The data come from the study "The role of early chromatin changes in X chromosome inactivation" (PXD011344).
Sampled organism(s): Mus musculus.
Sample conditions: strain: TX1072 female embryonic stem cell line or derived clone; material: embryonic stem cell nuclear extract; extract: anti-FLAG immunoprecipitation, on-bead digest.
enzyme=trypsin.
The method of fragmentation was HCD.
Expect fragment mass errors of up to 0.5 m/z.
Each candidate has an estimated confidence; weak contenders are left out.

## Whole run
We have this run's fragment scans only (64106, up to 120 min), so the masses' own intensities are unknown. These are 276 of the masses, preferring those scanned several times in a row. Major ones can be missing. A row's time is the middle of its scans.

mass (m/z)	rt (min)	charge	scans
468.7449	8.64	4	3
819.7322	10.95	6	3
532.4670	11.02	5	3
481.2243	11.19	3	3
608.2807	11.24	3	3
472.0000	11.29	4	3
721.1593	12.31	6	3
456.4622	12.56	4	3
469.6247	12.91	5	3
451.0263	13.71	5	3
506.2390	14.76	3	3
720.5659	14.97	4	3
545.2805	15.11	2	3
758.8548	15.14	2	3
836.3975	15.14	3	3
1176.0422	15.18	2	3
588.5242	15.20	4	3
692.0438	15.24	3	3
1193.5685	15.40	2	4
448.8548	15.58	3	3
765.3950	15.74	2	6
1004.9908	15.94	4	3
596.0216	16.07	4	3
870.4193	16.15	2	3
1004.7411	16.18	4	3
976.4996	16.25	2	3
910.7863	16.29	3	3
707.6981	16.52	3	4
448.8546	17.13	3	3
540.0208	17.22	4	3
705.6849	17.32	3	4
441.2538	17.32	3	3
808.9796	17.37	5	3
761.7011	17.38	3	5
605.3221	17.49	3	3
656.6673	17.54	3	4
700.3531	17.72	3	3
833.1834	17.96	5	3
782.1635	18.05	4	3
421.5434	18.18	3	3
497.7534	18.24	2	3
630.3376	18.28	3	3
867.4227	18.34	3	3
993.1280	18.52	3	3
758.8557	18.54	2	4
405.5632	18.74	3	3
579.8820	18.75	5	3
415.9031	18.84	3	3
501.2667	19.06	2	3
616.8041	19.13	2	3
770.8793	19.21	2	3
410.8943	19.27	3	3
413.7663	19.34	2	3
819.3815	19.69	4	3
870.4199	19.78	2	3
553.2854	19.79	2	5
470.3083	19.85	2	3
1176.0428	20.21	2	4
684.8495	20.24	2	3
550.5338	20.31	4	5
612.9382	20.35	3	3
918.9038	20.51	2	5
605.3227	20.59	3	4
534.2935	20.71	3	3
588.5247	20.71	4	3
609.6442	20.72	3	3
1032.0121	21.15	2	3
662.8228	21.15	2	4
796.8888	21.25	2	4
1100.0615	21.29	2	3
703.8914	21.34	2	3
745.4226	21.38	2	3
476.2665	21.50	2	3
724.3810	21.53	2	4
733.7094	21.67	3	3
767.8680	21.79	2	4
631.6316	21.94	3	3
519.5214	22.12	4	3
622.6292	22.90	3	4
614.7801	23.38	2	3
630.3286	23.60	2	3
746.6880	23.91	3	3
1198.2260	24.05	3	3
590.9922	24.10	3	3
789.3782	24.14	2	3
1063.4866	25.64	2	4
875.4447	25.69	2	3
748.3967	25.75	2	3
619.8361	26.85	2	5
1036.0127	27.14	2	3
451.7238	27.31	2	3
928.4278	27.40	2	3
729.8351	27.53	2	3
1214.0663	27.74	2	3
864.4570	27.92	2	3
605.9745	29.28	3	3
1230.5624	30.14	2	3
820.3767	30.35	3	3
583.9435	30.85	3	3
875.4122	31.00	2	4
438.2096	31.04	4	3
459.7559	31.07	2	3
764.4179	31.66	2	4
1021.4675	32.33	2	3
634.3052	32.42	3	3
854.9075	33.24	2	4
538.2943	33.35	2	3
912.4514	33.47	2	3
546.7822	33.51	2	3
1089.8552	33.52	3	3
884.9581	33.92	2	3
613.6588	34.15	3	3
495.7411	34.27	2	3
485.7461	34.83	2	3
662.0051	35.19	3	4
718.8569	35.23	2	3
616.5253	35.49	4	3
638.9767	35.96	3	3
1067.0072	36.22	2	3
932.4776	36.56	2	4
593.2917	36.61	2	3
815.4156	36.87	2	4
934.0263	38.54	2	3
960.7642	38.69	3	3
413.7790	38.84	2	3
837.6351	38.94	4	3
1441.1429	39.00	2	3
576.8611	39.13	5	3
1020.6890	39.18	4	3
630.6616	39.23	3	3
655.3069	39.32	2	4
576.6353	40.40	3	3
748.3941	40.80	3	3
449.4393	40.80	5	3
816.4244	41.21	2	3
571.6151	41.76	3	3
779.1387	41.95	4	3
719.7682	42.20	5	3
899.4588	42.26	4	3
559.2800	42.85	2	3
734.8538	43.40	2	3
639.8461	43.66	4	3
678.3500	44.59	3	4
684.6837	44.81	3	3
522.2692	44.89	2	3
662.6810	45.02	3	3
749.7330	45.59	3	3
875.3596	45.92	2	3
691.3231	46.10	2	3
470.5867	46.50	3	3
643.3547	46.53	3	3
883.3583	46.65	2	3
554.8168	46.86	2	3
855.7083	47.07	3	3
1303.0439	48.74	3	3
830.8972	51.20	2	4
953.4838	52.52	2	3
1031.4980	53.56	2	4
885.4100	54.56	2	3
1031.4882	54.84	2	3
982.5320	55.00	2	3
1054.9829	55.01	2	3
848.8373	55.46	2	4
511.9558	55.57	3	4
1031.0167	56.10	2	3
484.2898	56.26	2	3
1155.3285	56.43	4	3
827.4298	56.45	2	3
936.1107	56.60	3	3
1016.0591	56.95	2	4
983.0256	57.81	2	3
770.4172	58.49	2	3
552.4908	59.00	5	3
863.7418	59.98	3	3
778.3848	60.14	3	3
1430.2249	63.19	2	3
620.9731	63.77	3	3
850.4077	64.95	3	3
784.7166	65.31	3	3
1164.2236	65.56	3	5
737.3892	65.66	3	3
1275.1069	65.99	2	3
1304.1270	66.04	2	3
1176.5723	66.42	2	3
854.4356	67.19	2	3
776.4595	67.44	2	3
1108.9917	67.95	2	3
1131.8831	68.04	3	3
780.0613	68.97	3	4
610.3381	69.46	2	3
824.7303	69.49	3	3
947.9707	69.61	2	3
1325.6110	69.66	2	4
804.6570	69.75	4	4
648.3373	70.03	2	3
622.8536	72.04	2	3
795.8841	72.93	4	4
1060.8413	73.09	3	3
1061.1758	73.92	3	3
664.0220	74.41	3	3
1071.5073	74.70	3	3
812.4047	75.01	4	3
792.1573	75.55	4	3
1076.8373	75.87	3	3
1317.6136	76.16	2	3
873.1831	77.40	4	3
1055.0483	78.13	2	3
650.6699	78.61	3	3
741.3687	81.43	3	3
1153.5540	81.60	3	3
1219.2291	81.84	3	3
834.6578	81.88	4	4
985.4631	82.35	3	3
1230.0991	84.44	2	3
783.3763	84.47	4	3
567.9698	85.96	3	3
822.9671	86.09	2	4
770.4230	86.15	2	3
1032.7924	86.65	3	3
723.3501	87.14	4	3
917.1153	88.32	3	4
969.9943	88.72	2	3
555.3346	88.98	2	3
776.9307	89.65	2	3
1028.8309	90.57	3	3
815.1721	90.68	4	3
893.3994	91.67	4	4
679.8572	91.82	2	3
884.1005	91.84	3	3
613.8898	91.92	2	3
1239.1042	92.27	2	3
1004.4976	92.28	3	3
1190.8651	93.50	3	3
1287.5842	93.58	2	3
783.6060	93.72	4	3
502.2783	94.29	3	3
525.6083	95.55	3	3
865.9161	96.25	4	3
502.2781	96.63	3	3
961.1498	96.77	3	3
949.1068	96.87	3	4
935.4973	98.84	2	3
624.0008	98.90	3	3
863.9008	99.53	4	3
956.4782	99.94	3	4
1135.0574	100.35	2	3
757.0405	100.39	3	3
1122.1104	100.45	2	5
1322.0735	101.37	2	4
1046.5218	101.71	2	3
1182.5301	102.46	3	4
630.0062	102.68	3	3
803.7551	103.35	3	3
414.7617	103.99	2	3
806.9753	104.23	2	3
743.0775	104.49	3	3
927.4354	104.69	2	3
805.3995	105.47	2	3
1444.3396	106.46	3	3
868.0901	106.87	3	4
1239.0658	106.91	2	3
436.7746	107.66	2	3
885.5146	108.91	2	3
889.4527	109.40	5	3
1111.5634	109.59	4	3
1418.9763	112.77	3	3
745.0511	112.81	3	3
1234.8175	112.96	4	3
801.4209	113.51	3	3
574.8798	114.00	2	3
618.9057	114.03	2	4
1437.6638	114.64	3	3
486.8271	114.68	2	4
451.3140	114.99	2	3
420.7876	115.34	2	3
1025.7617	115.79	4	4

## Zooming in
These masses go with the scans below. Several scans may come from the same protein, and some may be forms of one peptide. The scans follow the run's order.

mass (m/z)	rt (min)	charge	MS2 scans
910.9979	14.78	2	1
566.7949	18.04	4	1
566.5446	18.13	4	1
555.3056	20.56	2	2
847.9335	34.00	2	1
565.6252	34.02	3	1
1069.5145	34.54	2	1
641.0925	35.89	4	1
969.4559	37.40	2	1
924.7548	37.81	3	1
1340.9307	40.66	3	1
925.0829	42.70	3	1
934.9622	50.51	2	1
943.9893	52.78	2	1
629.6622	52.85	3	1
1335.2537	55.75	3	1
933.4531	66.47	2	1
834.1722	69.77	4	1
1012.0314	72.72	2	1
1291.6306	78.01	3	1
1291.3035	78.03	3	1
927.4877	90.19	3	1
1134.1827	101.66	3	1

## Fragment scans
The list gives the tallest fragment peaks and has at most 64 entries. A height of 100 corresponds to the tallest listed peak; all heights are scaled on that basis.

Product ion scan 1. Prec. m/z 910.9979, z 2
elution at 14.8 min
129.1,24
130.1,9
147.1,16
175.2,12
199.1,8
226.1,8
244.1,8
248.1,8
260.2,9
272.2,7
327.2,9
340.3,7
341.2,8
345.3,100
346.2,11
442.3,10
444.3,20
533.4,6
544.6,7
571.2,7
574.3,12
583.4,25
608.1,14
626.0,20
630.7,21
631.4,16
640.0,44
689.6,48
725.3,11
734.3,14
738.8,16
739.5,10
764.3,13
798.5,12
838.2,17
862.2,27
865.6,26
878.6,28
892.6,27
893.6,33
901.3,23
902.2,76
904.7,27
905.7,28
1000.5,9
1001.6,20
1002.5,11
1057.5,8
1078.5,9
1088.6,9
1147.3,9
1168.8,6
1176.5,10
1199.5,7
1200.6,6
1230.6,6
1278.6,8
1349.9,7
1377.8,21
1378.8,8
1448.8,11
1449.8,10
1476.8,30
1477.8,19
Candidates, best first:
  AAALAHREEESLVVPTK, probability 0.99
Source protein: Uncharacterized protein C19orf47 homolog (Q8R3Y5)
Fragment assignments: y1-H2O = 129.1 | y1 = 147.1 | y2 = 248.1 | b4 = 327.2 | y3 = 345.3 | y4 = 444.3 | b11^2 = 583.4 | b12^2 = 640.0 | b13^2 = 689.6 | p-H2O^2 = 902.2 | y9 = 1001.6 | y9 isotope = 1002.5 | b10 = 1078.5 | b12 = 1278.6 | b13 = 1377.8 | b13 isotope = 1378.8 | a14 = 1448.8 | b14 = 1476.8

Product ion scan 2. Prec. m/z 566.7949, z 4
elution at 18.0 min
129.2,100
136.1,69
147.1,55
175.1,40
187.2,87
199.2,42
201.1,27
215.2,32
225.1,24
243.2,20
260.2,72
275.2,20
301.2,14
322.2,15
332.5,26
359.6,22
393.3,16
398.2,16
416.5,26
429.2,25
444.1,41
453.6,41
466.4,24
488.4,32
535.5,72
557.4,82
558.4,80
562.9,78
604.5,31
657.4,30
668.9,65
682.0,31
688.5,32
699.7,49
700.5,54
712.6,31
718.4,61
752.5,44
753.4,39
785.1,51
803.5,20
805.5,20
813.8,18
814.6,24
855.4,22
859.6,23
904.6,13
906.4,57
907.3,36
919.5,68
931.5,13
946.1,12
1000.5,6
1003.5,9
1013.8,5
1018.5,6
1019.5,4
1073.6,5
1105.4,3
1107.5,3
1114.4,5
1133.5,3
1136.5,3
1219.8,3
Candidates, best first:
  IDSHPSPSHSSTVKDSLIDLK isolated at M+1, probability 0.99
Source protein: THO complex subunit 2 (Thoc2, B1AZI6)
Fragment assignments: y1-H2O = 129.2 | y1 = 147.1 | a2 = 201.1 | y2-NH3 = 243.2 | y2 = 260.2 | y5^2 = 301.2 | y8^2 = 466.4 | y4 = 488.4 | y17^3 = 604.5 | b19^3 = 668.9 | y6 = 688.5 | y7 = 803.5 | y15^2 = 813.8 | y17^2 = 906.4 | y8 = 931.5

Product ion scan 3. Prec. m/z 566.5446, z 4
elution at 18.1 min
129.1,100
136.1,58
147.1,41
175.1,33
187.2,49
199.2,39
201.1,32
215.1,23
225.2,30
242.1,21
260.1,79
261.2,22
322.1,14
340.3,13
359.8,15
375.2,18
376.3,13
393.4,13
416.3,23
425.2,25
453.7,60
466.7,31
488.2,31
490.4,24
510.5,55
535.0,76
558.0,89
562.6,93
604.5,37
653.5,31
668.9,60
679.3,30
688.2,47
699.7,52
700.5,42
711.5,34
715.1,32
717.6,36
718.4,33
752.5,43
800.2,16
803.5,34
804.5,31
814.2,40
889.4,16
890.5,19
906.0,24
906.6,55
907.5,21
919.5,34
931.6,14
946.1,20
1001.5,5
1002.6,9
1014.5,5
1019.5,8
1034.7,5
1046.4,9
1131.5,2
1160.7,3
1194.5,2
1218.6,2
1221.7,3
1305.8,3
Candidates, best first:
  IDSHPSPSHSSTVKDSLIDLK, probability 0.99
Source protein: THO complex subunit 2 (Thoc2, B1AZI6)
Fragment assignments: y1-H2O = 129.1 | y1 = 147.1 | a2 = 201.1 | y2-H2O = 242.1 | y2 = 260.1 | y3 = 375.2 | a4 = 425.2 | y4 = 488.2 | y17^3 = 604.5 | y12^2 = 653.5 | b19^3 = 668.9 | y19^3 = 679.3 | y6 = 688.2 | y20^3 = 717.6 | y7 = 803.5 | y15^2 = 814.2 | y17^2 = 906.0 | y8 = 931.6 | b19^2 = 1002.6 | y10 = 1131.5 | y11 = 1218.6 | y12 = 1305.8

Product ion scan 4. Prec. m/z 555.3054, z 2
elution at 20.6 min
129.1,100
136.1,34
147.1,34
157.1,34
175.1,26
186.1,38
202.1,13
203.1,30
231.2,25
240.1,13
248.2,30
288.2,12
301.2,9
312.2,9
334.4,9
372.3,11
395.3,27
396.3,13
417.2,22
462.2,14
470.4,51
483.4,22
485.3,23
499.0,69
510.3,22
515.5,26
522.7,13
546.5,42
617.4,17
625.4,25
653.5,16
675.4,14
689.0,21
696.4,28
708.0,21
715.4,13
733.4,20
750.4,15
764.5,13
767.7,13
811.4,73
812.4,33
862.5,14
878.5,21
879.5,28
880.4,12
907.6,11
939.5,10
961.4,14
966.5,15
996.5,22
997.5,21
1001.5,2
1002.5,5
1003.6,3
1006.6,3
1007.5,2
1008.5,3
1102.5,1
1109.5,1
Candidates, best first:
  LGKDAMVFTK, probability 0.99
Source protein: MORC family CW-type zinc finger protein 3 (Morc3, F7BJB9)
Fragment assignments: y1-H2O = 129.1 | y1 = 147.1 | y2-NH3 = 231.2 | y2 = 248.2 | y3 = 395.3 | y8^2 = 470.4 | b5 = 485.3 | y9^2 = 499.0 | p-H2O^2 = 546.5 | y5 = 625.4 | y6 = 696.4 | b7 = 715.4 | y7 = 811.4 | y7 isotope = 812.4 | b8 = 862.5 | y8 = 939.5 | y9 = 996.5

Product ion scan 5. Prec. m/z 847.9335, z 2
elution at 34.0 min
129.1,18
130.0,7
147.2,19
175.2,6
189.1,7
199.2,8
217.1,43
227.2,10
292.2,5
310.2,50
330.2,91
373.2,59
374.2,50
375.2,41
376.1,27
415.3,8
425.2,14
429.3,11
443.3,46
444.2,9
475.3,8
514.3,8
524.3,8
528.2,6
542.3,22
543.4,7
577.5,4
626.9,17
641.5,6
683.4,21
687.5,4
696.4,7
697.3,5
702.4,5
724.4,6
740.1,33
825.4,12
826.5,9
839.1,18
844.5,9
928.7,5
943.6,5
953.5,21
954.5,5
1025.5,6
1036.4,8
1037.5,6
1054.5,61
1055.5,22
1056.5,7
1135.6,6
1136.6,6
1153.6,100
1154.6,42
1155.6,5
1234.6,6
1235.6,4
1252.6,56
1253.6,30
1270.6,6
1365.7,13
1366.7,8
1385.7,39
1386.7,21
Candidates, best first:
  SELLVVTQERDDYK, probability 0.99
Source protein: MORC family CW-type zinc finger protein 3 (Morc3, F7BJB9)
Fragment assignments: y1-H2O = 129.1 | y1 = 147.2 | a2 = 189.1 | b2-H2O = 199.2 | b2 = 217.1 | y2-H2O = 292.2 | y2 = 310.2 | b3 = 330.2 | a4 = 415.3 | y3 or b4-H2O = 425.2 | b4 = 443.3 | b4 isotope = 444.2 | a5 = 514.3 | b5-H2O = 524.3 | b5 = 542.3 | b5 isotope = 543.4 | y9^2 = 577.5 | y10^2 = 626.9 | b6 = 641.5 | y11^2 = 683.4 | y5 = 696.4 | b7-H2O = 724.4 | y12^2 = 740.1 | y6 = 825.4 | p-H2O^2 = 839.1 | y7 = 953.5 | y7 isotope = 954.5 | y8-H2O = 1036.4 | y8 = 1054.5 | y8 isotope = 1055.5 | y9-H2O = 1135.6 | y9 = 1153.6 | y9 isotope = 1154.6 | b10 = 1155.6 | y10-H2O = 1234.6 | y10 = 1252.6 | y10 isotope = 1253.6 | b11 = 1270.6 | y11 = 1365.7 | y11 isotope = 1366.7 | b12 = 1385.7 | b12 isotope = 1386.7

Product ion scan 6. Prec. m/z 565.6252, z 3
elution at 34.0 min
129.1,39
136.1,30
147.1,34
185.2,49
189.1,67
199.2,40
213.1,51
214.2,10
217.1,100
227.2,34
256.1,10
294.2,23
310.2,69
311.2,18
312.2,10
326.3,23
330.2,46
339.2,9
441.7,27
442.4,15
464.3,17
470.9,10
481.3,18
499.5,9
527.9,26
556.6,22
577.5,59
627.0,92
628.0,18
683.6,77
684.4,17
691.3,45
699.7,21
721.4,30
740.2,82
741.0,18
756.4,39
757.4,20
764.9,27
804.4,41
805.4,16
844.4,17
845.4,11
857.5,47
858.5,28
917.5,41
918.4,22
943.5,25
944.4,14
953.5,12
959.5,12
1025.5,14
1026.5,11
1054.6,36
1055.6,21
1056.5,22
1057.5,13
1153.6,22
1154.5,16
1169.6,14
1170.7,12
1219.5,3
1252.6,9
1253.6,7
The same neutral mass as scan 5, at another charge and at about the same time. Shared peaks include scan 5's y7, y8, y9, y9^2, y10, y10^2, y11^2 and y12^2.
Candidates, best first:
  SELLVVTQERDDYK, probability 0.99
Source protein: MORC family CW-type zinc finger protein 3 (Morc3, F7BJB9)
Fragment assignments: y1-H2O = 129.1 | Y immonium = 136.1 | y1 = 147.1 | a2 = 189.1 | y3^2 = 213.1 | b2 = 217.1 | y2 = 310.2 | b3 = 330.2 | y8^2 = 527.9 | y9^2 = 577.5 | y10^2 = 627.0 | y11^2 = 683.6 | y12^2 = 740.2 | y13^2 = 804.4 | y7 = 953.5 | y8 = 1054.6 | y8 isotope = 1055.6 | y9 = 1153.6 | y9 isotope = 1154.5 | y10 = 1252.6

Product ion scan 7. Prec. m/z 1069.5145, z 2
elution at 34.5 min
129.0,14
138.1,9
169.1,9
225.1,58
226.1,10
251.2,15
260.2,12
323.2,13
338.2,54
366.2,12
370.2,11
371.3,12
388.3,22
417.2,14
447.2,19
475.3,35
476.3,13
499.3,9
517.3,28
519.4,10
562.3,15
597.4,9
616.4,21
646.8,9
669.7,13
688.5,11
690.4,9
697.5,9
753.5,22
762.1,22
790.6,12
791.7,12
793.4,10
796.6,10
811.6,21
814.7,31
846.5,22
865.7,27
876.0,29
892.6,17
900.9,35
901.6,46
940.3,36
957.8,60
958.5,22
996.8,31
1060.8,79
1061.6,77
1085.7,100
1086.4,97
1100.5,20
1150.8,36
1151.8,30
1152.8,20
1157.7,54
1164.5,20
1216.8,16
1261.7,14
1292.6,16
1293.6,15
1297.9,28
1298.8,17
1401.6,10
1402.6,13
Candidates, best first:
  SHIHSQCEELQTEVEQLK, probability 0.99
Source protein: MORC family CW-type zinc finger protein 3 (Morc3, F7BJB9)
Fragment assignments: y1-H2O = 129.0 | b2 = 225.1 | y2 = 260.2 | b3 = 338.2 | y3-H2O = 370.2 | y3-NH3 = 371.3 | y3 = 388.3 | a4 = 447.2 | b4 = 475.3 | b4 isotope = 476.3 | y4-H2O = 499.3 | y4 = 517.3 | b5 = 562.3 | y5 = 616.4 | b11^2 = 646.8 | b6 = 690.4 | b12^2 = 697.5 | b7 = 793.4 | y7 = 846.5 | b15^2 = 876.0 | y15^2 = 900.9 | b16^2 = 940.3 | y16^2 = 957.8 | p-H2O^2 = 1060.8 | b10 = 1164.5 | y10 = 1216.8 | b11 = 1292.6 | b11 isotope = 1293.6

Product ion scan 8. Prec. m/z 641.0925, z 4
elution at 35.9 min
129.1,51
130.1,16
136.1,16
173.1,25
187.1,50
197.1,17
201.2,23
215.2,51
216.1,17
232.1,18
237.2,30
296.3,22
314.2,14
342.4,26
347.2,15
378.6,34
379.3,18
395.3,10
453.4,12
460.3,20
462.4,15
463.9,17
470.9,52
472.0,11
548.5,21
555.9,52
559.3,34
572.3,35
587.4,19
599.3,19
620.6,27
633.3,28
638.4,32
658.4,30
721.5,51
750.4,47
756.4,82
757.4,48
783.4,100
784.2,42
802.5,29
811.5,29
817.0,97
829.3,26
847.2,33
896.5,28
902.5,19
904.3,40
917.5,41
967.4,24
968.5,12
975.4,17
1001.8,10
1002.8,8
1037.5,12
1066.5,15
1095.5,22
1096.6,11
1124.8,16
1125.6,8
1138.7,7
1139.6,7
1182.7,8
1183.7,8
Candidates, best first:
  ITVEDSDKHLLKSPELPSPQAEK, probability 0.99
Source protein: Mitochondrial disaggregase (Clpb, Q60649)
Fragment assignments: y1-H2O = 129.1 | a2 = 187.1 | b2-H2O = 197.1 | b2 = 215.2 | b3-H2O = 296.3 | b3 = 314.2 | y3 = 347.2 | y10^2 = 548.5 | y5 = 572.3 | y20^3 = 750.4 | y7 = 756.4 | y7 isotope = 757.4 | y21^3 = 783.4 | y22^3 = 817.0 | b15^2 = 847.2 | y10 = 1095.5 | y10 isotope = 1096.6 | y20^2 = 1124.8 | b10 = 1138.7 | b10 isotope = 1139.6 | y11 = 1182.7

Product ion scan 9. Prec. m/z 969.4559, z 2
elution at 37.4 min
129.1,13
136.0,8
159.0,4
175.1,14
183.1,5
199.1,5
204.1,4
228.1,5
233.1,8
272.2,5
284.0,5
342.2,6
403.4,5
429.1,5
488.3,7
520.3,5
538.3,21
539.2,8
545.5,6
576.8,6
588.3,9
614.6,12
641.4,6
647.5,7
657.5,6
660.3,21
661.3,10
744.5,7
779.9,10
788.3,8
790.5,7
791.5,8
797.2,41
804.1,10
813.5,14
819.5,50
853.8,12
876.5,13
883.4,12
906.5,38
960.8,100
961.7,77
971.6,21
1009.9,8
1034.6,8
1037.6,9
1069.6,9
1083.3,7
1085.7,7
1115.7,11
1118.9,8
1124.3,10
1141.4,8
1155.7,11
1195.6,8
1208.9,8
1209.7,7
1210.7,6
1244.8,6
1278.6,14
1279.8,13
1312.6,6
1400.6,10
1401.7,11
Candidates, best first:
  QERMDQIAPESDYSLR, probability 0.90
Source protein: MORC family CW-type zinc finger protein 3 (Morc3, F7BJB9)
Fragment assignments: Y immonium = 136.0 | y1 = 175.1 | y4-H2O = 520.3 | y4 = 538.3 | y4 isotope = 539.2 | b4 = 545.5 | b5 = 660.3 | b5 isotope = 661.3 | b6 = 788.3 | b7-H2O = 883.4 | p-H2O^2 = 960.8 | y9 = 1037.6 | b9 = 1069.6 | y11 = 1278.6 | y11 isotope = 1279.8 | b12 = 1400.6 | b12 isotope = 1401.7

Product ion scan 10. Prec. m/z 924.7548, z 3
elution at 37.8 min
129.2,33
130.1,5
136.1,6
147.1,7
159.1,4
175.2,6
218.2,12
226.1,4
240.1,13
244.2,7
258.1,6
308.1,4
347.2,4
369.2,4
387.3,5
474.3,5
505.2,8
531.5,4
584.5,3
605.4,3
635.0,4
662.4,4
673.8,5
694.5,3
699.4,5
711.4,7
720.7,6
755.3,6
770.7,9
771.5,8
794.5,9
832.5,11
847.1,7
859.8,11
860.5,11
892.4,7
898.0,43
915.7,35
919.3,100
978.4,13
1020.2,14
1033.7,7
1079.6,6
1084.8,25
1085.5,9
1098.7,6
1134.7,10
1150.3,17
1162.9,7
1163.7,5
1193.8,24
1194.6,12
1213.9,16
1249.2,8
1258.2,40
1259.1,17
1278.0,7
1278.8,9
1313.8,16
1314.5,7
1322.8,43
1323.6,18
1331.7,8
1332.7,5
Candidates, best first:
  KEESMEEDMGVRNGTATLSCVGTEAK, probability 0.99
Source protein: MORC family CW-type zinc finger protein 3 (Morc3, F7BJB9)
Fragment assignments: y1-H2O = 129.2 | y1 = 147.1 | y2 = 218.2 | b2-H2O = 240.1 | b2 = 258.1 | y3 = 347.2 | b3-H2O = 369.2 | b3 = 387.3 | b4 = 474.3 | y5 = 505.2 | b5 = 605.4 | b12^2 = 711.4 | y8 = 794.5 | y17^2 = 832.5 | y18^2 = 898.0 | b8 = 978.4 | y20^2 = 1020.2 | b19^2 = 1033.7 | y11 = 1079.6 | y21^2 or b20^2 = 1084.8 | b21^2 = 1134.7 | y22^2 = 1150.3 | y23^2 = 1193.8 | b23^2 = 1213.9 | y24-H2O^2 = 1249.2 | y24^2 = 1258.2 | b24^2 = 1278.0 | b25^2 or y25-H2O^2 = 1313.8 | y25^2 = 1322.8

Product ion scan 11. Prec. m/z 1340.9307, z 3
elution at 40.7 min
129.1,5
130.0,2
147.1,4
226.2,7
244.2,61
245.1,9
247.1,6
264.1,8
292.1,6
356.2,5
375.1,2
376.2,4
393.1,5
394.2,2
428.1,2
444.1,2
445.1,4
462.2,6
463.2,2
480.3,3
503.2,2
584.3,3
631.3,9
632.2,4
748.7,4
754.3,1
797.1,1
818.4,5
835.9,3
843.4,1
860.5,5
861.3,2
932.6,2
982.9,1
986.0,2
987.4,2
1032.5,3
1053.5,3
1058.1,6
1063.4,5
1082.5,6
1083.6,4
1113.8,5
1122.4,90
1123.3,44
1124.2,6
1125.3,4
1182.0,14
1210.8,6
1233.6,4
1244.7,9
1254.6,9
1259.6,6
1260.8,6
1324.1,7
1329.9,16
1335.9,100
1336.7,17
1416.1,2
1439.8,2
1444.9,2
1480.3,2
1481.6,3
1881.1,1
Candidates, best first:
  QYTSPEEIDAQLQAEKQKANEEDEQEEGGDGASGDPK, probability 0.90
Source protein: 28 kDa heat- and acid-stable phosphoprotein (Pdap1, Q3UHX2)
Fragment assignments: y1-H2O = 129.1 | y1 = 147.1 | y2-H2O = 226.2 | y2 = 244.2 | a2 = 264.1 | b2 = 292.1 | b3-H2O = 375.1 | b3-NH3 = 376.2 | b3 = 393.1 | b4-H2O = 462.2 | b4 = 480.3 | y5 = 503.2 | y7 = 631.3 | y7 isotope = 632.2 | b7-NH3 = 818.4 | y10 = 860.5 | y10 isotope = 861.3 | b9 = 1063.4 | b11-H2O = 1244.7 | y24^2 = 1259.6

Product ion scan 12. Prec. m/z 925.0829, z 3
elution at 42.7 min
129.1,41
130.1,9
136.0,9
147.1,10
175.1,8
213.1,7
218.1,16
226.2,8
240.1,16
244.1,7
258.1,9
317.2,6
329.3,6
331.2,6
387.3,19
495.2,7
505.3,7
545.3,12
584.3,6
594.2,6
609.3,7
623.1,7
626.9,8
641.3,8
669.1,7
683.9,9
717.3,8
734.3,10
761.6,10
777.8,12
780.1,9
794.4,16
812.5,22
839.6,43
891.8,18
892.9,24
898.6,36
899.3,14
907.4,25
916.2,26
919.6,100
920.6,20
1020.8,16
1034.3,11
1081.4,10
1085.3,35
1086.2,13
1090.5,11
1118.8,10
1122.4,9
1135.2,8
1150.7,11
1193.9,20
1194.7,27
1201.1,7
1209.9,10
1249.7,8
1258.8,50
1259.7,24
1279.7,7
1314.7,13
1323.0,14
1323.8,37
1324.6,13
Against scan 10, the neutral mass is about 0.98 Da heavier. Recurring here: that scan's b3, y1, y2, y5, y8, y22^2, y23^2 and y25^2.
Candidates, best first:
  KEESMEEDMGVRN(+0.98)GTATLSCVGTEAK, probability 0.85
Source protein: MORC family CW-type zinc finger protein 3 (Morc3, F7BJB9)
Fragment assignments: y1-H2O = 129.1 | y1 = 147.1 | y2 = 218.1 | b2-H2O = 240.1 | b2 = 258.1 | y3-H2O = 329.3 | b3 = 387.3 | y5 = 505.3 | b17^3 = 623.1 | b6-NH3 = 717.3 | b6 = 734.3 | y8 = 794.4 | y24^3 = 839.6 | y18^2 = 898.6 | y9 = 907.4 | y20^2 = 1020.8 | b19^2 = 1034.3 | a9 = 1081.4 | y21^2 = 1085.3 | b21^2 = 1135.2 | y22^2 = 1150.7 | y23^2 = 1193.9 | y24-H2O^2 = 1249.7 | y24^2 = 1258.8 | y25^2 = 1323.0

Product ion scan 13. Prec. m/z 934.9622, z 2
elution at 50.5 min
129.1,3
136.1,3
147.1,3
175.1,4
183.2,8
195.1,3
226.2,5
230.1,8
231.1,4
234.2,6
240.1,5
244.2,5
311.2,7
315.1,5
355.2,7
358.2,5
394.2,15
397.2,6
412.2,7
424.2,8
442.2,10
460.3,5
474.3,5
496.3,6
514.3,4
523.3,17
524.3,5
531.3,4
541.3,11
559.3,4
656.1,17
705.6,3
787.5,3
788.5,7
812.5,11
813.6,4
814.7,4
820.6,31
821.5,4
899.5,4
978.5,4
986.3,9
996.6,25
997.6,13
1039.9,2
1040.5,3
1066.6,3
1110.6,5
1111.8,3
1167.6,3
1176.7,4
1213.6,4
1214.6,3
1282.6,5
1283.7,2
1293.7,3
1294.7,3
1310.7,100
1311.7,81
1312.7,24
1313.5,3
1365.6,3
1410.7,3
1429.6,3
Candidates, best first:
  AATESVPCNPSPLQGELR, probability 0.99
Source protein: Uncharacterized protein C19orf47 homolog (Q8R3Y5)
Fragment assignments: y1 = 175.1 | b3-H2O = 226.2 | b3 = 244.2 | b4-H2O = 355.2 | b5-H2O = 442.2 | b5 = 460.3 | y4 = 474.3 | a6 = 531.3 | b6-H2O = 541.3 | b6 = 559.3 | y12^2 = 656.1 | y13^2 = 705.6 | y7 = 812.5 | y8 = 899.5 | y9 = 996.6 | y9 isotope = 997.6 | b11-NH3 = 1040.5 | y10 = 1110.6 | y10 isotope = 1111.8 | y11 = 1213.6 | y11 isotope = 1214.6 | y12-NH3 = 1293.7 | y12-NH3 isotope = 1294.7 | y12 = 1310.7 | y12 isotope = 1311.7

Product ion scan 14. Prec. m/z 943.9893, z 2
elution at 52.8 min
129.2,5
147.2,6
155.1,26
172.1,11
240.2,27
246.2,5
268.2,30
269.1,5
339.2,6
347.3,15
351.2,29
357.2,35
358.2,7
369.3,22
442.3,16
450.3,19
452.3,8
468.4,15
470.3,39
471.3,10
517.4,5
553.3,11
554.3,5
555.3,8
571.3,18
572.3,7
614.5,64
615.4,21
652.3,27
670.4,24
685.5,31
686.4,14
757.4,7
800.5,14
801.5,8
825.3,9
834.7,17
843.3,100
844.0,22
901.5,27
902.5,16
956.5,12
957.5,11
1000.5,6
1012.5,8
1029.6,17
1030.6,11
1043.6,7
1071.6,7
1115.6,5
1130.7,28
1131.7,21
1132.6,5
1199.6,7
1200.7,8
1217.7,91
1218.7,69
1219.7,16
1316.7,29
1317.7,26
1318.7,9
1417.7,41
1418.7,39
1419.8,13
Candidates, best first:
  SDPGITVSTQTDAPGLTVK, probability 0.99
Source protein: MORC family CW-type zinc finger protein 3 (Morc3, F7BJB9)
Fragment assignments: y1-H2O = 129.2 | y1 = 147.2 | y2 = 246.2 | b4-H2O = 339.2 | y3 = 347.3 | b4 = 357.2 | b4 isotope = 358.2 | a5 or y4-H2O = 442.3 | b5-H2O = 452.3 | b5 = 470.3 | b5 isotope = 471.3 | y5 = 517.4 | b6-H2O = 553.3 | b6-H2O isotope = 554.3 | b6 = 571.3 | b6 isotope = 572.3 | y6 = 614.5 | y6 isotope = 615.4 | b7-H2O = 652.3 | b7 = 670.4 | y7 = 685.5 | y7 isotope = 686.4 | b8 = 757.4 | y8 = 800.5 | y8 isotope = 801.5 | y17^2 = 843.3 | y9 = 901.5 | y9 isotope = 902.5 | y10-NH3 = 1012.5 | y10 = 1029.6 | y10 isotope = 1030.6 | y11 = 1130.7 | y11 isotope = 1131.7 | y12-H2O = 1199.6 | y12-NH3 = 1200.7 | y12 = 1217.7 | y12 isotope = 1218.7 | y13 = 1316.7 | y13 isotope = 1317.7 | y14 = 1417.7 | y14 isotope = 1418.7

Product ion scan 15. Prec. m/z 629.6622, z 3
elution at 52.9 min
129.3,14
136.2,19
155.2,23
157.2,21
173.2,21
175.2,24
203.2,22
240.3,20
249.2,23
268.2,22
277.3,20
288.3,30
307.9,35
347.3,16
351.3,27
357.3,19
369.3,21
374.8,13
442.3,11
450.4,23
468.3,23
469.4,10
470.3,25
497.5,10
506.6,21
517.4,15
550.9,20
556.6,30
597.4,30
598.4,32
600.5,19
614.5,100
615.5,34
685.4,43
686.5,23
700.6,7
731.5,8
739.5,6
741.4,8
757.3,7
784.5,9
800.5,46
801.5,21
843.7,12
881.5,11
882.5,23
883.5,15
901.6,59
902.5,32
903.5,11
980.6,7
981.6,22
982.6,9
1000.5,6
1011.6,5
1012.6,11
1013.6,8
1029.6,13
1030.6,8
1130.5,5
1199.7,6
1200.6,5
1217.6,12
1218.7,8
The same neutral mass as scan 14, in a different charge state and at about the same time. The peaks in common include scan 14's y5, y6, y7, y8, y9, y10, y11 and y12.
Candidates, best first:
  SDPGITVSTQTDAPGLTVK, probability 0.99
Source protein: MORC family CW-type zinc finger protein 3 (Morc3, F7BJB9)
Fragment assignments: y1-H2O = 129.3 | a2 = 175.2 | b2 = 203.2 | y6^2 = 307.9 | y3 = 347.3 | b4 = 357.3 | b5 = 470.3 | y5 = 517.4 | y6-NH3 = 597.4 | y12-H2O^2 = 600.5 | y6 = 614.5 | y6 isotope = 615.5 | y7 = 685.4 | y7 isotope = 686.5 | y14-H2O^2 = 700.6 | b8-H2O = 739.5 | b8 = 757.3 | y8 = 800.5 | y8 isotope = 801.5 | y9 = 901.6 | y9 isotope = 902.5 | y10-H2O = 1011.6 | y10-NH3 = 1012.6 | y10-NH3 isotope = 1013.6 | y10 = 1029.6 | y10 isotope = 1030.6 | y11 = 1130.5 | y12-H2O = 1199.7 | y12 = 1217.6 | y12 isotope = 1218.7

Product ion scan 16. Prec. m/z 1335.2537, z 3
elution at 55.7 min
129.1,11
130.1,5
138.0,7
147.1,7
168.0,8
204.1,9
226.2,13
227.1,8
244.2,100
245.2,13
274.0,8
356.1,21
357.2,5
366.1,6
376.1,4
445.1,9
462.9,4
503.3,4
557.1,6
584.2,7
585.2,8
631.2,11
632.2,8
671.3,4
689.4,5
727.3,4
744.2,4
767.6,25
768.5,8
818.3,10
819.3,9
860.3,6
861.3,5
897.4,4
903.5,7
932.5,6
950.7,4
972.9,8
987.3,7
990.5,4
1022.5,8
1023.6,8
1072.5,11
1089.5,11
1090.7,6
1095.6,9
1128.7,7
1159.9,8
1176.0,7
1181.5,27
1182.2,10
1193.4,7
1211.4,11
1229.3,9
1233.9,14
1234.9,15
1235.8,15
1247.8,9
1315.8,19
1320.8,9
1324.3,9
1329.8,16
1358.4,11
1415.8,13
Against scan 11, the neutral mass is about 17.03 Da lighter. The peaks in common include scan 11's y1, y2, y5, y7 and y10. Shifted by that mass: scan 11's b3 to 376.1.
Candidates, best first:
  (-17.03)-QYTSPEEIDAQLQAEKQKANEEDEQEEGGDGASGDPK, probability 0.90
Source protein: 28 kDa heat- and acid-stable phosphoprotein (Pdap1, Q3UHX2)
Fragment assignments: y1-H2O = 129.1 | y1 = 147.1 | y2-H2O = 226.2 | y2 = 244.2 | b3 = 376.1 | b4-H2O = 445.1 | y5 = 503.3 | y6-NH3 = 557.1 | y7 = 631.2 | b6-H2O = 671.3 | b6 = 689.4 | b7 = 818.3 | y10 = 860.3 | y20-H2O^2 = 1022.5 | a10 = 1089.5 | y21^2 = 1095.6 | b20^2 = 1128.7 | y33^3 = 1181.5 | b12 or y14-NH3 = 1358.4

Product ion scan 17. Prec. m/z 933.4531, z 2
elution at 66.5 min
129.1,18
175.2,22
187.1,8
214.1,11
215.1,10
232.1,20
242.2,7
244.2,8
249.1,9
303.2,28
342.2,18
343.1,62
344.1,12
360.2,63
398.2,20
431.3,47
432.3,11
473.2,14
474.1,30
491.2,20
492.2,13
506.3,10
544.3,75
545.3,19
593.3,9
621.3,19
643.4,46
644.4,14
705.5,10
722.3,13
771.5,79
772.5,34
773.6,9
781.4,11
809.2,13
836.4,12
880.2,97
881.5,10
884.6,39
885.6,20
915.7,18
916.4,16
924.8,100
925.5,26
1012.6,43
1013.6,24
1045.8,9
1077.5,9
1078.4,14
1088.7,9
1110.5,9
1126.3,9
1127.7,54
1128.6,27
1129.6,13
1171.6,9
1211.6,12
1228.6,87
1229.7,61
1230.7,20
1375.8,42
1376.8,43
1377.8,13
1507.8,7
Candidates, best first:
  QCQMFTDQIQVLQQR, probability 0.99
Source protein: MORC family CW-type zinc finger protein 3 (Morc3, F7BJB9)
Fragment assignments: y1 = 175.2 | b2-H2O = 214.1 | b2 = 232.1 | y2 = 303.2 | b3-H2O = 342.2 | b3-NH3 = 343.1 | b3 = 360.2 | y3 = 431.3 | y3 isotope = 432.3 | b4-H2O = 473.2 | b4-NH3 = 474.1 | b4 = 491.2 | y4 = 544.3 | y4 isotope = 545.3 | b5-NH3 = 621.3 | y5 = 643.4 | y5 isotope = 644.4 | b6-NH3 = 722.3 | y6 = 771.5 | y6 isotope = 772.5 | b7-H2O = 836.4 | y7 = 884.6 | y7 isotope = 885.6 | p-H2O^2 = 924.8 | y8 = 1012.6 | y8 isotope = 1013.6 | b9-H2O = 1077.5 | b9-NH3 = 1078.4 | y9 = 1127.7 | y9 isotope = 1128.6 | y10-NH3 = 1211.6 | y10 = 1228.6 | y10 isotope = 1229.7 | y11 = 1375.8 | y11 isotope = 1376.8

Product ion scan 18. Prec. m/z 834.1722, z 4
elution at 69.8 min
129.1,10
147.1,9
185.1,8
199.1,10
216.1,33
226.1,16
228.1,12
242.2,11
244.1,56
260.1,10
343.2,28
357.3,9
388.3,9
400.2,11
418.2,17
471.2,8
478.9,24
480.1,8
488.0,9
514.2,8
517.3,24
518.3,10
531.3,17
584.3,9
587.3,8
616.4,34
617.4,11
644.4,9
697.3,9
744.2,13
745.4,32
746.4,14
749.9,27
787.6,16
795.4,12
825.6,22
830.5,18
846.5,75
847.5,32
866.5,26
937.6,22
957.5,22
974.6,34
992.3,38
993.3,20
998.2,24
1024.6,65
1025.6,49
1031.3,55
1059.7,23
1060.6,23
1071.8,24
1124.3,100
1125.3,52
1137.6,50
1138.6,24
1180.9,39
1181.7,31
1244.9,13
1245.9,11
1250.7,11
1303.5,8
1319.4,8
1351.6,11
Against scan 7, this peptide measures about 1195.65 Da heavier. Recurring here: scan 7's y2, y3, y4, y5 and y7. Shifted by that mass, divided by the ion's charge: scan 7's b11^2 to 1244.9 (b21^2 here).
Candidates, best first:
  NEVQLLEIEKSHIHSQCEELQTEVEQLK, probability 0.99
Source protein: MORC family CW-type zinc finger protein 3 (Morc3, F7BJB9)
Fragment assignments: y1-H2O = 129.1 | y1 = 147.1 | a2 = 216.1 | b2-H2O = 226.1 | y2-H2O = 242.2 | b2 = 244.1 | y2 = 260.1 | b3 = 343.2 | y3 = 388.3 | b4 = 471.2 | y8^2 = 488.0 | y4 = 517.3 | y4 isotope = 518.3 | b5 = 584.3 | y5 = 616.4 | y5 isotope = 617.4 | b6 = 697.3 | y6 = 745.4 | y6 isotope = 746.4 | b20^3 = 787.6 | y7 = 846.5 | y7 isotope = 847.5 | y16^2 or y8-NH3 = 957.5 | y8 = 974.6 | y25^3 = 998.2 | y26^3 = 1031.3 | b18^2 = 1059.7 | y18-H2O^2 = 1060.6 | b19^2 = 1124.3 | b20^2 = 1180.9 | b21^2 = 1244.9 | y22^2 = 1319.4

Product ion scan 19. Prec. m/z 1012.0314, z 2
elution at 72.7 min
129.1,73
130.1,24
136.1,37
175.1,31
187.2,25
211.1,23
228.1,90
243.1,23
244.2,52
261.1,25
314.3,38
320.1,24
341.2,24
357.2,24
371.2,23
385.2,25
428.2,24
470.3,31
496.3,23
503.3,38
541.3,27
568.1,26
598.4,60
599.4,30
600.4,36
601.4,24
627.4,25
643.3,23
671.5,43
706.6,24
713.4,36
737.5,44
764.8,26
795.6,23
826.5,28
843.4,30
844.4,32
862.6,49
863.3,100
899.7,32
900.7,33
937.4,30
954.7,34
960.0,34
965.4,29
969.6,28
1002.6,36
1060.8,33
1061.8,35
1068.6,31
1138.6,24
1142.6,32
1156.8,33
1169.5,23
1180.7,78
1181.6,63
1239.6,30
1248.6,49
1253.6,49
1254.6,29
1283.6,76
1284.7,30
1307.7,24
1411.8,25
Candidates, best first:
  VQIEAAQCPDVVVAQIDPK, probability 0.98
Source protein: Gem-associated protein 2 (Gemin2, Q9CQQ4)
Fragment assignments: y1-H2O = 129.1 | b2-NH3 = 211.1 | b2 = 228.1 | y2 = 244.2 | b3 = 341.2 | b4 = 470.3 | b5 = 541.3 | y5 = 600.4 | y6 = 671.5 | y13^2 = 706.6 | b8-NH3 = 826.5 | b8 = 843.4 | y11 = 1180.7 | y11 isotope = 1181.6 | b12 = 1253.6 | b12 isotope = 1254.6 | y12 = 1283.6 | y12 isotope = 1284.7 | y13 = 1411.8

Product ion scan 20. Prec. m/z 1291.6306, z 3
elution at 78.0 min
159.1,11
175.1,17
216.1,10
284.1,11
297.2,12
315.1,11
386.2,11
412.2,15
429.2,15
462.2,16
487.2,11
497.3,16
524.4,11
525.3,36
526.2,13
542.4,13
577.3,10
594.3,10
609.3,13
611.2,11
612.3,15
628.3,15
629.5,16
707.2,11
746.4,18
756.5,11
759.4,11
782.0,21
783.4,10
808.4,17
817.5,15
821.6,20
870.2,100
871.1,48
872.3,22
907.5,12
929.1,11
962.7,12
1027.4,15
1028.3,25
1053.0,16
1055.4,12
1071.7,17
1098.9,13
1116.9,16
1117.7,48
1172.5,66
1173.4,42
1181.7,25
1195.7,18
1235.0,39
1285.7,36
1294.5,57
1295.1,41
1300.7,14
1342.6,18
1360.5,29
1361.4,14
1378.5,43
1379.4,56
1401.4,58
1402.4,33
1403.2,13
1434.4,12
Candidates, best first:
  QSVNISLSGCQPAPEGYSPTLQWQ(+0.98)QQQVAHFSTVR, probability 0.55
  QSVNISLSGCQPAPEGYSPTLQ(+0.98)WQQQQVAHFSTVR, probability 0.25
  QSVNISLSGCQPAPEGYSPTLQWQQ(+0.98)QQVAHFSTVR, probability 0.05
These differ only in where the modification sits.
Source protein: Gem-associated protein 2 (Gemin2, Q9CQQ4)
Fragment assignments, taking the likeliest candidate: W immonium = 159.1 | y1 = 175.1 | b2 = 216.1 | b3-H2O = 297.2 | b3 = 315.1 | b4-NH3 = 412.2 | b4 = 429.2 | y4 = 462.2 | b5-H2O = 524.4 | b5-NH3 = 525.3 | b5-NH3 isotope = 526.2 | b5 = 542.4 | y5 = 609.3 | b6-NH3 = 612.3 | b6 = 629.5 | y6 = 746.4 | y7 = 817.5 | y15^2 = 929.1 | y17^2 = 1028.3 | y18^2 = 1071.7 | b11 = 1117.7 | y10 = 1172.5 | y10 isotope = 1173.4 | y20^2 = 1181.7 | y22^2 = 1294.5 | y11 = 1300.7 | y24^2 = 1378.5

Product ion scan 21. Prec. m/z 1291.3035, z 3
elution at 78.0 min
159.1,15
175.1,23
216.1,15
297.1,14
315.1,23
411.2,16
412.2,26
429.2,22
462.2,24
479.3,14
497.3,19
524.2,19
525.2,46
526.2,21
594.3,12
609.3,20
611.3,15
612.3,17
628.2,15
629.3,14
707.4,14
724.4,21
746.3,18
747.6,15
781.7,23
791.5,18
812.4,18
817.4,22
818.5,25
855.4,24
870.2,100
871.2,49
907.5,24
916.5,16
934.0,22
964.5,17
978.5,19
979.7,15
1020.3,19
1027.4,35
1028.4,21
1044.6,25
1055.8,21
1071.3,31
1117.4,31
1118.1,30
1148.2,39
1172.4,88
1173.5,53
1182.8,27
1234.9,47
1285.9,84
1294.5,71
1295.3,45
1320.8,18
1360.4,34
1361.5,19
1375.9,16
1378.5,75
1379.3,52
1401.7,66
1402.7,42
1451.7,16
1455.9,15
Candidates, best first:
  QSVNISLSGCQPAPEGYSPTLQWQQQQVAHFSTVR, probability 0.99
Source protein: Gem-associated protein 2 (Gemin2, Q9CQQ4)
Fragment assignments: W immonium = 159.1 | y1 = 175.1 | b2 = 216.1 | b3-H2O = 297.1 | b3 = 315.1 | b4-H2O = 411.2 | b4-NH3 = 412.2 | b4 = 429.2 | y4 = 462.2 | b5-H2O = 524.2 | b5-NH3 = 525.2 | b5-NH3 isotope = 526.2 | y5 = 609.3 | b6-H2O = 611.3 | b6-NH3 = 612.3 | b7-H2O = 724.4 | y6 = 746.3 | b8-NH3 = 812.4 | y7 = 817.4 | y8 = 916.5 | y17^2 = 1027.4 | y9 = 1044.6 | y18^2 = 1071.3 | b11 = 1117.4 | y10 = 1172.4 | y10 isotope = 1173.5 | y22^2 = 1294.5 | y23-H2O^2 = 1320.8 | y24^2 = 1378.5

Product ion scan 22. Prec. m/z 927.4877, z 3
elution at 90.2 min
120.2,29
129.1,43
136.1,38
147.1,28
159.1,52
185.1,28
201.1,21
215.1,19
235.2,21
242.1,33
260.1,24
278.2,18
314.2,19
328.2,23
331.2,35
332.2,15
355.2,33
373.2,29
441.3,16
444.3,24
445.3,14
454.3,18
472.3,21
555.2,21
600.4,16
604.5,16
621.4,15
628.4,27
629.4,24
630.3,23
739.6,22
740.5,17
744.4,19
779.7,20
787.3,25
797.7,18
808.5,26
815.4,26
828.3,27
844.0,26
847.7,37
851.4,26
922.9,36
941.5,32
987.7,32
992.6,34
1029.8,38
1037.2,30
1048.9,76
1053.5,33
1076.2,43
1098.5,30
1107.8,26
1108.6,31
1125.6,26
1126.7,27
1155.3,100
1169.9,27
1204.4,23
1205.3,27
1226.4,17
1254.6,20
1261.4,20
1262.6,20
Candidates, best first:
  SATLVGTLIDSSMHLEPSNQVGVIPSK, probability 0.99
Source protein: Ankyrin repeat domain 12 (Ankrd12, G5E893)
Fragment assignments: y1-H2O = 129.1 | y1 = 147.1 | b2 = 159.1 | b3-H2O = 242.1 | b3 = 260.1 | y3-NH3 = 314.2 | y3 = 331.2 | b4-H2O = 355.2 | b4 = 373.2 | y4 = 444.3 | b5-H2O = 454.3 | b5 = 472.3 | y6 = 600.4 | b16^2 = 828.3 | y9 = 941.5 | y20^2 = 1076.2 | y11-NH3 = 1108.6 | y11 = 1125.6 | y21^2 = 1126.7 | y22^2 = 1155.3 | y12 = 1254.6 | y24^2 = 1261.4

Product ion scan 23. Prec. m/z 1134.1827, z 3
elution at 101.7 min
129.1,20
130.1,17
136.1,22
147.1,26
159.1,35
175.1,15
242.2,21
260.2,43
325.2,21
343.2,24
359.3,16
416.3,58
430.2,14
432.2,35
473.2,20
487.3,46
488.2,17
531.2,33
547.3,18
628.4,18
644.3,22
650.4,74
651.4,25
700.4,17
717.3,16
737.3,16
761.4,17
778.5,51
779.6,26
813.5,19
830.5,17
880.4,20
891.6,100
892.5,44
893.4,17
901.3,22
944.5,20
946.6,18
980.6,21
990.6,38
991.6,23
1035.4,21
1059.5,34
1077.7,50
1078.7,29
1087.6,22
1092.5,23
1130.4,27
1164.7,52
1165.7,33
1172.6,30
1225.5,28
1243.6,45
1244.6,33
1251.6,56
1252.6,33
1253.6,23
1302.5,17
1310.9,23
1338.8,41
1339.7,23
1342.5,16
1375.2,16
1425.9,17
Candidates, best first:
  LGATPEMDEDLAWDSDNDSSSSSVLQYAGVLK, probability 0.99
Source protein: Uncharacterized protein C19orf47 homolog (Q8R3Y5)
Fragment assignments: y1-H2O = 129.1 | Y immonium = 136.1 | y1 = 147.1 | W immonium = 159.1 | b3 = 242.2 | y2 = 260.2 | b4-H2O = 325.2 | b4 = 343.2 | y3 = 359.3 | y4 = 416.3 | y5 = 487.3 | y5 isotope = 488.2 | y6 = 650.4 | y6 isotope = 651.4 | b7 = 700.4 | y7-NH3 = 761.4 | y7 = 778.5 | y7 isotope = 779.6 | y8 = 891.6 | y8 isotope = 892.5 | b9 = 944.5 | y9 = 990.6 | y9 isotope = 991.6 | b10 = 1059.5 | y10 = 1077.7 | y10 isotope = 1078.7 | y11 = 1164.7 | y11 isotope = 1165.7 | b11 = 1172.6 | b12-H2O = 1225.5 | b12 = 1243.6 | b12 isotope = 1244.6 | y12 = 1251.6 | y12 isotope = 1252.6 | y13 = 1338.8 | y13 isotope = 1339.7 | y14 = 1425.9

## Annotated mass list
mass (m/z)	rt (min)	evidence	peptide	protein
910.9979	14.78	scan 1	AAALAHREEESLVVPTK	Uncharacterized protein C19orf47 homolog (Q8R3Y5)
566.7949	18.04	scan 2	IDSHPSPSHSSTVKDSLIDLK isolated at M+1	Thoc2
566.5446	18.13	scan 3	IDSHPSPSHSSTVKDSLIDLK	Thoc2
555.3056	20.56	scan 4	LGKDAMVFTK	Morc3
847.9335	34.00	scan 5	SELLVVTQERDDYK	Morc3
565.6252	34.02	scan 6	SELLVVTQERDDYK	Morc3
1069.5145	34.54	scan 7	SHIHSQCEELQTEVEQLK	Morc3
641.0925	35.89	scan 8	ITVEDSDKHLLKSPELPSPQAEK	Clpb
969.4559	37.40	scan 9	QERMDQIAPESDYSLR	Morc3
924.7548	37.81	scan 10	KEESMEEDMGVRNGTATLSCVGTEAK	Morc3
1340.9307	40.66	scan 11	QYTSPEEIDAQLQAEKQKANEEDEQEEGGDGASGDPK	Pdap1
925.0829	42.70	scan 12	KEESMEEDMGVRN(+0.98)GTATLSCVGTEAK	Morc3
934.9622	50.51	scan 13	AATESVPCNPSPLQGELR	Uncharacterized protein C19orf47 homolog (Q8R3Y5)
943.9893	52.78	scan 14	SDPGITVSTQTDAPGLTVK	Morc3
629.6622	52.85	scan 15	SDPGITVSTQTDAPGLTVK	Morc3
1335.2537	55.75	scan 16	(-17.03)-QYTSPEEIDAQLQAEKQKANEEDEQEEGGDGASGDPK	Pdap1
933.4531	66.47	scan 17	QCQMFTDQIQVLQQR	Morc3
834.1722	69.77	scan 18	NEVQLLEIEKSHIHSQCEELQTEVEQLK	Morc3
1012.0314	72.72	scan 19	VQIEAAQCPDVVVAQIDPK	Gemin2
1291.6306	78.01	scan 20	QSVNISLSGCQPAPEGYSPTLQWQ(+0.98)QQQVAHFSTVR (site uncertain)	Gemin2
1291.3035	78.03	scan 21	QSVNISLSGCQPAPEGYSPTLQWQQQQVAHFSTVR	Gemin2
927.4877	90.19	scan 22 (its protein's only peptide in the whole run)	SATLVGTLIDSSMHLEPSNQVGVIPSK	Ankrd12 (rests on one peptide)
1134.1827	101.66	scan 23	LGATPEMDEDLAWDSDNDSSSSSVLQYAGVLK	Uncharacterized protein C19orf47 homolog (Q8R3Y5)

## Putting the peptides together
- Scans 1, 13 and 23: 3 peptides of Uncharacterized protein C19orf47 homolog (Q8R3Y5). These scans cover residues 105-122, 172-188 and 255-286 of its 413 residues.
- Scans 4, 5, 6, 7, 9, 10, 12, 14, 15, 17 and 18: 8 peptides of MORC family CW-type zinc finger protein 3 (Morc3, F7BJB9). These scans cover residues 111-120, 237-252, 639-683, 704-717, 719-733 and 838-865 of its 942 residues.
- Scans 19, 20 and 21: 2 peptides of Gem-associated protein 2 (Gemin2, Q9CQQ4). These scans cover residues 45-63 and 69-103 of its 269 residues.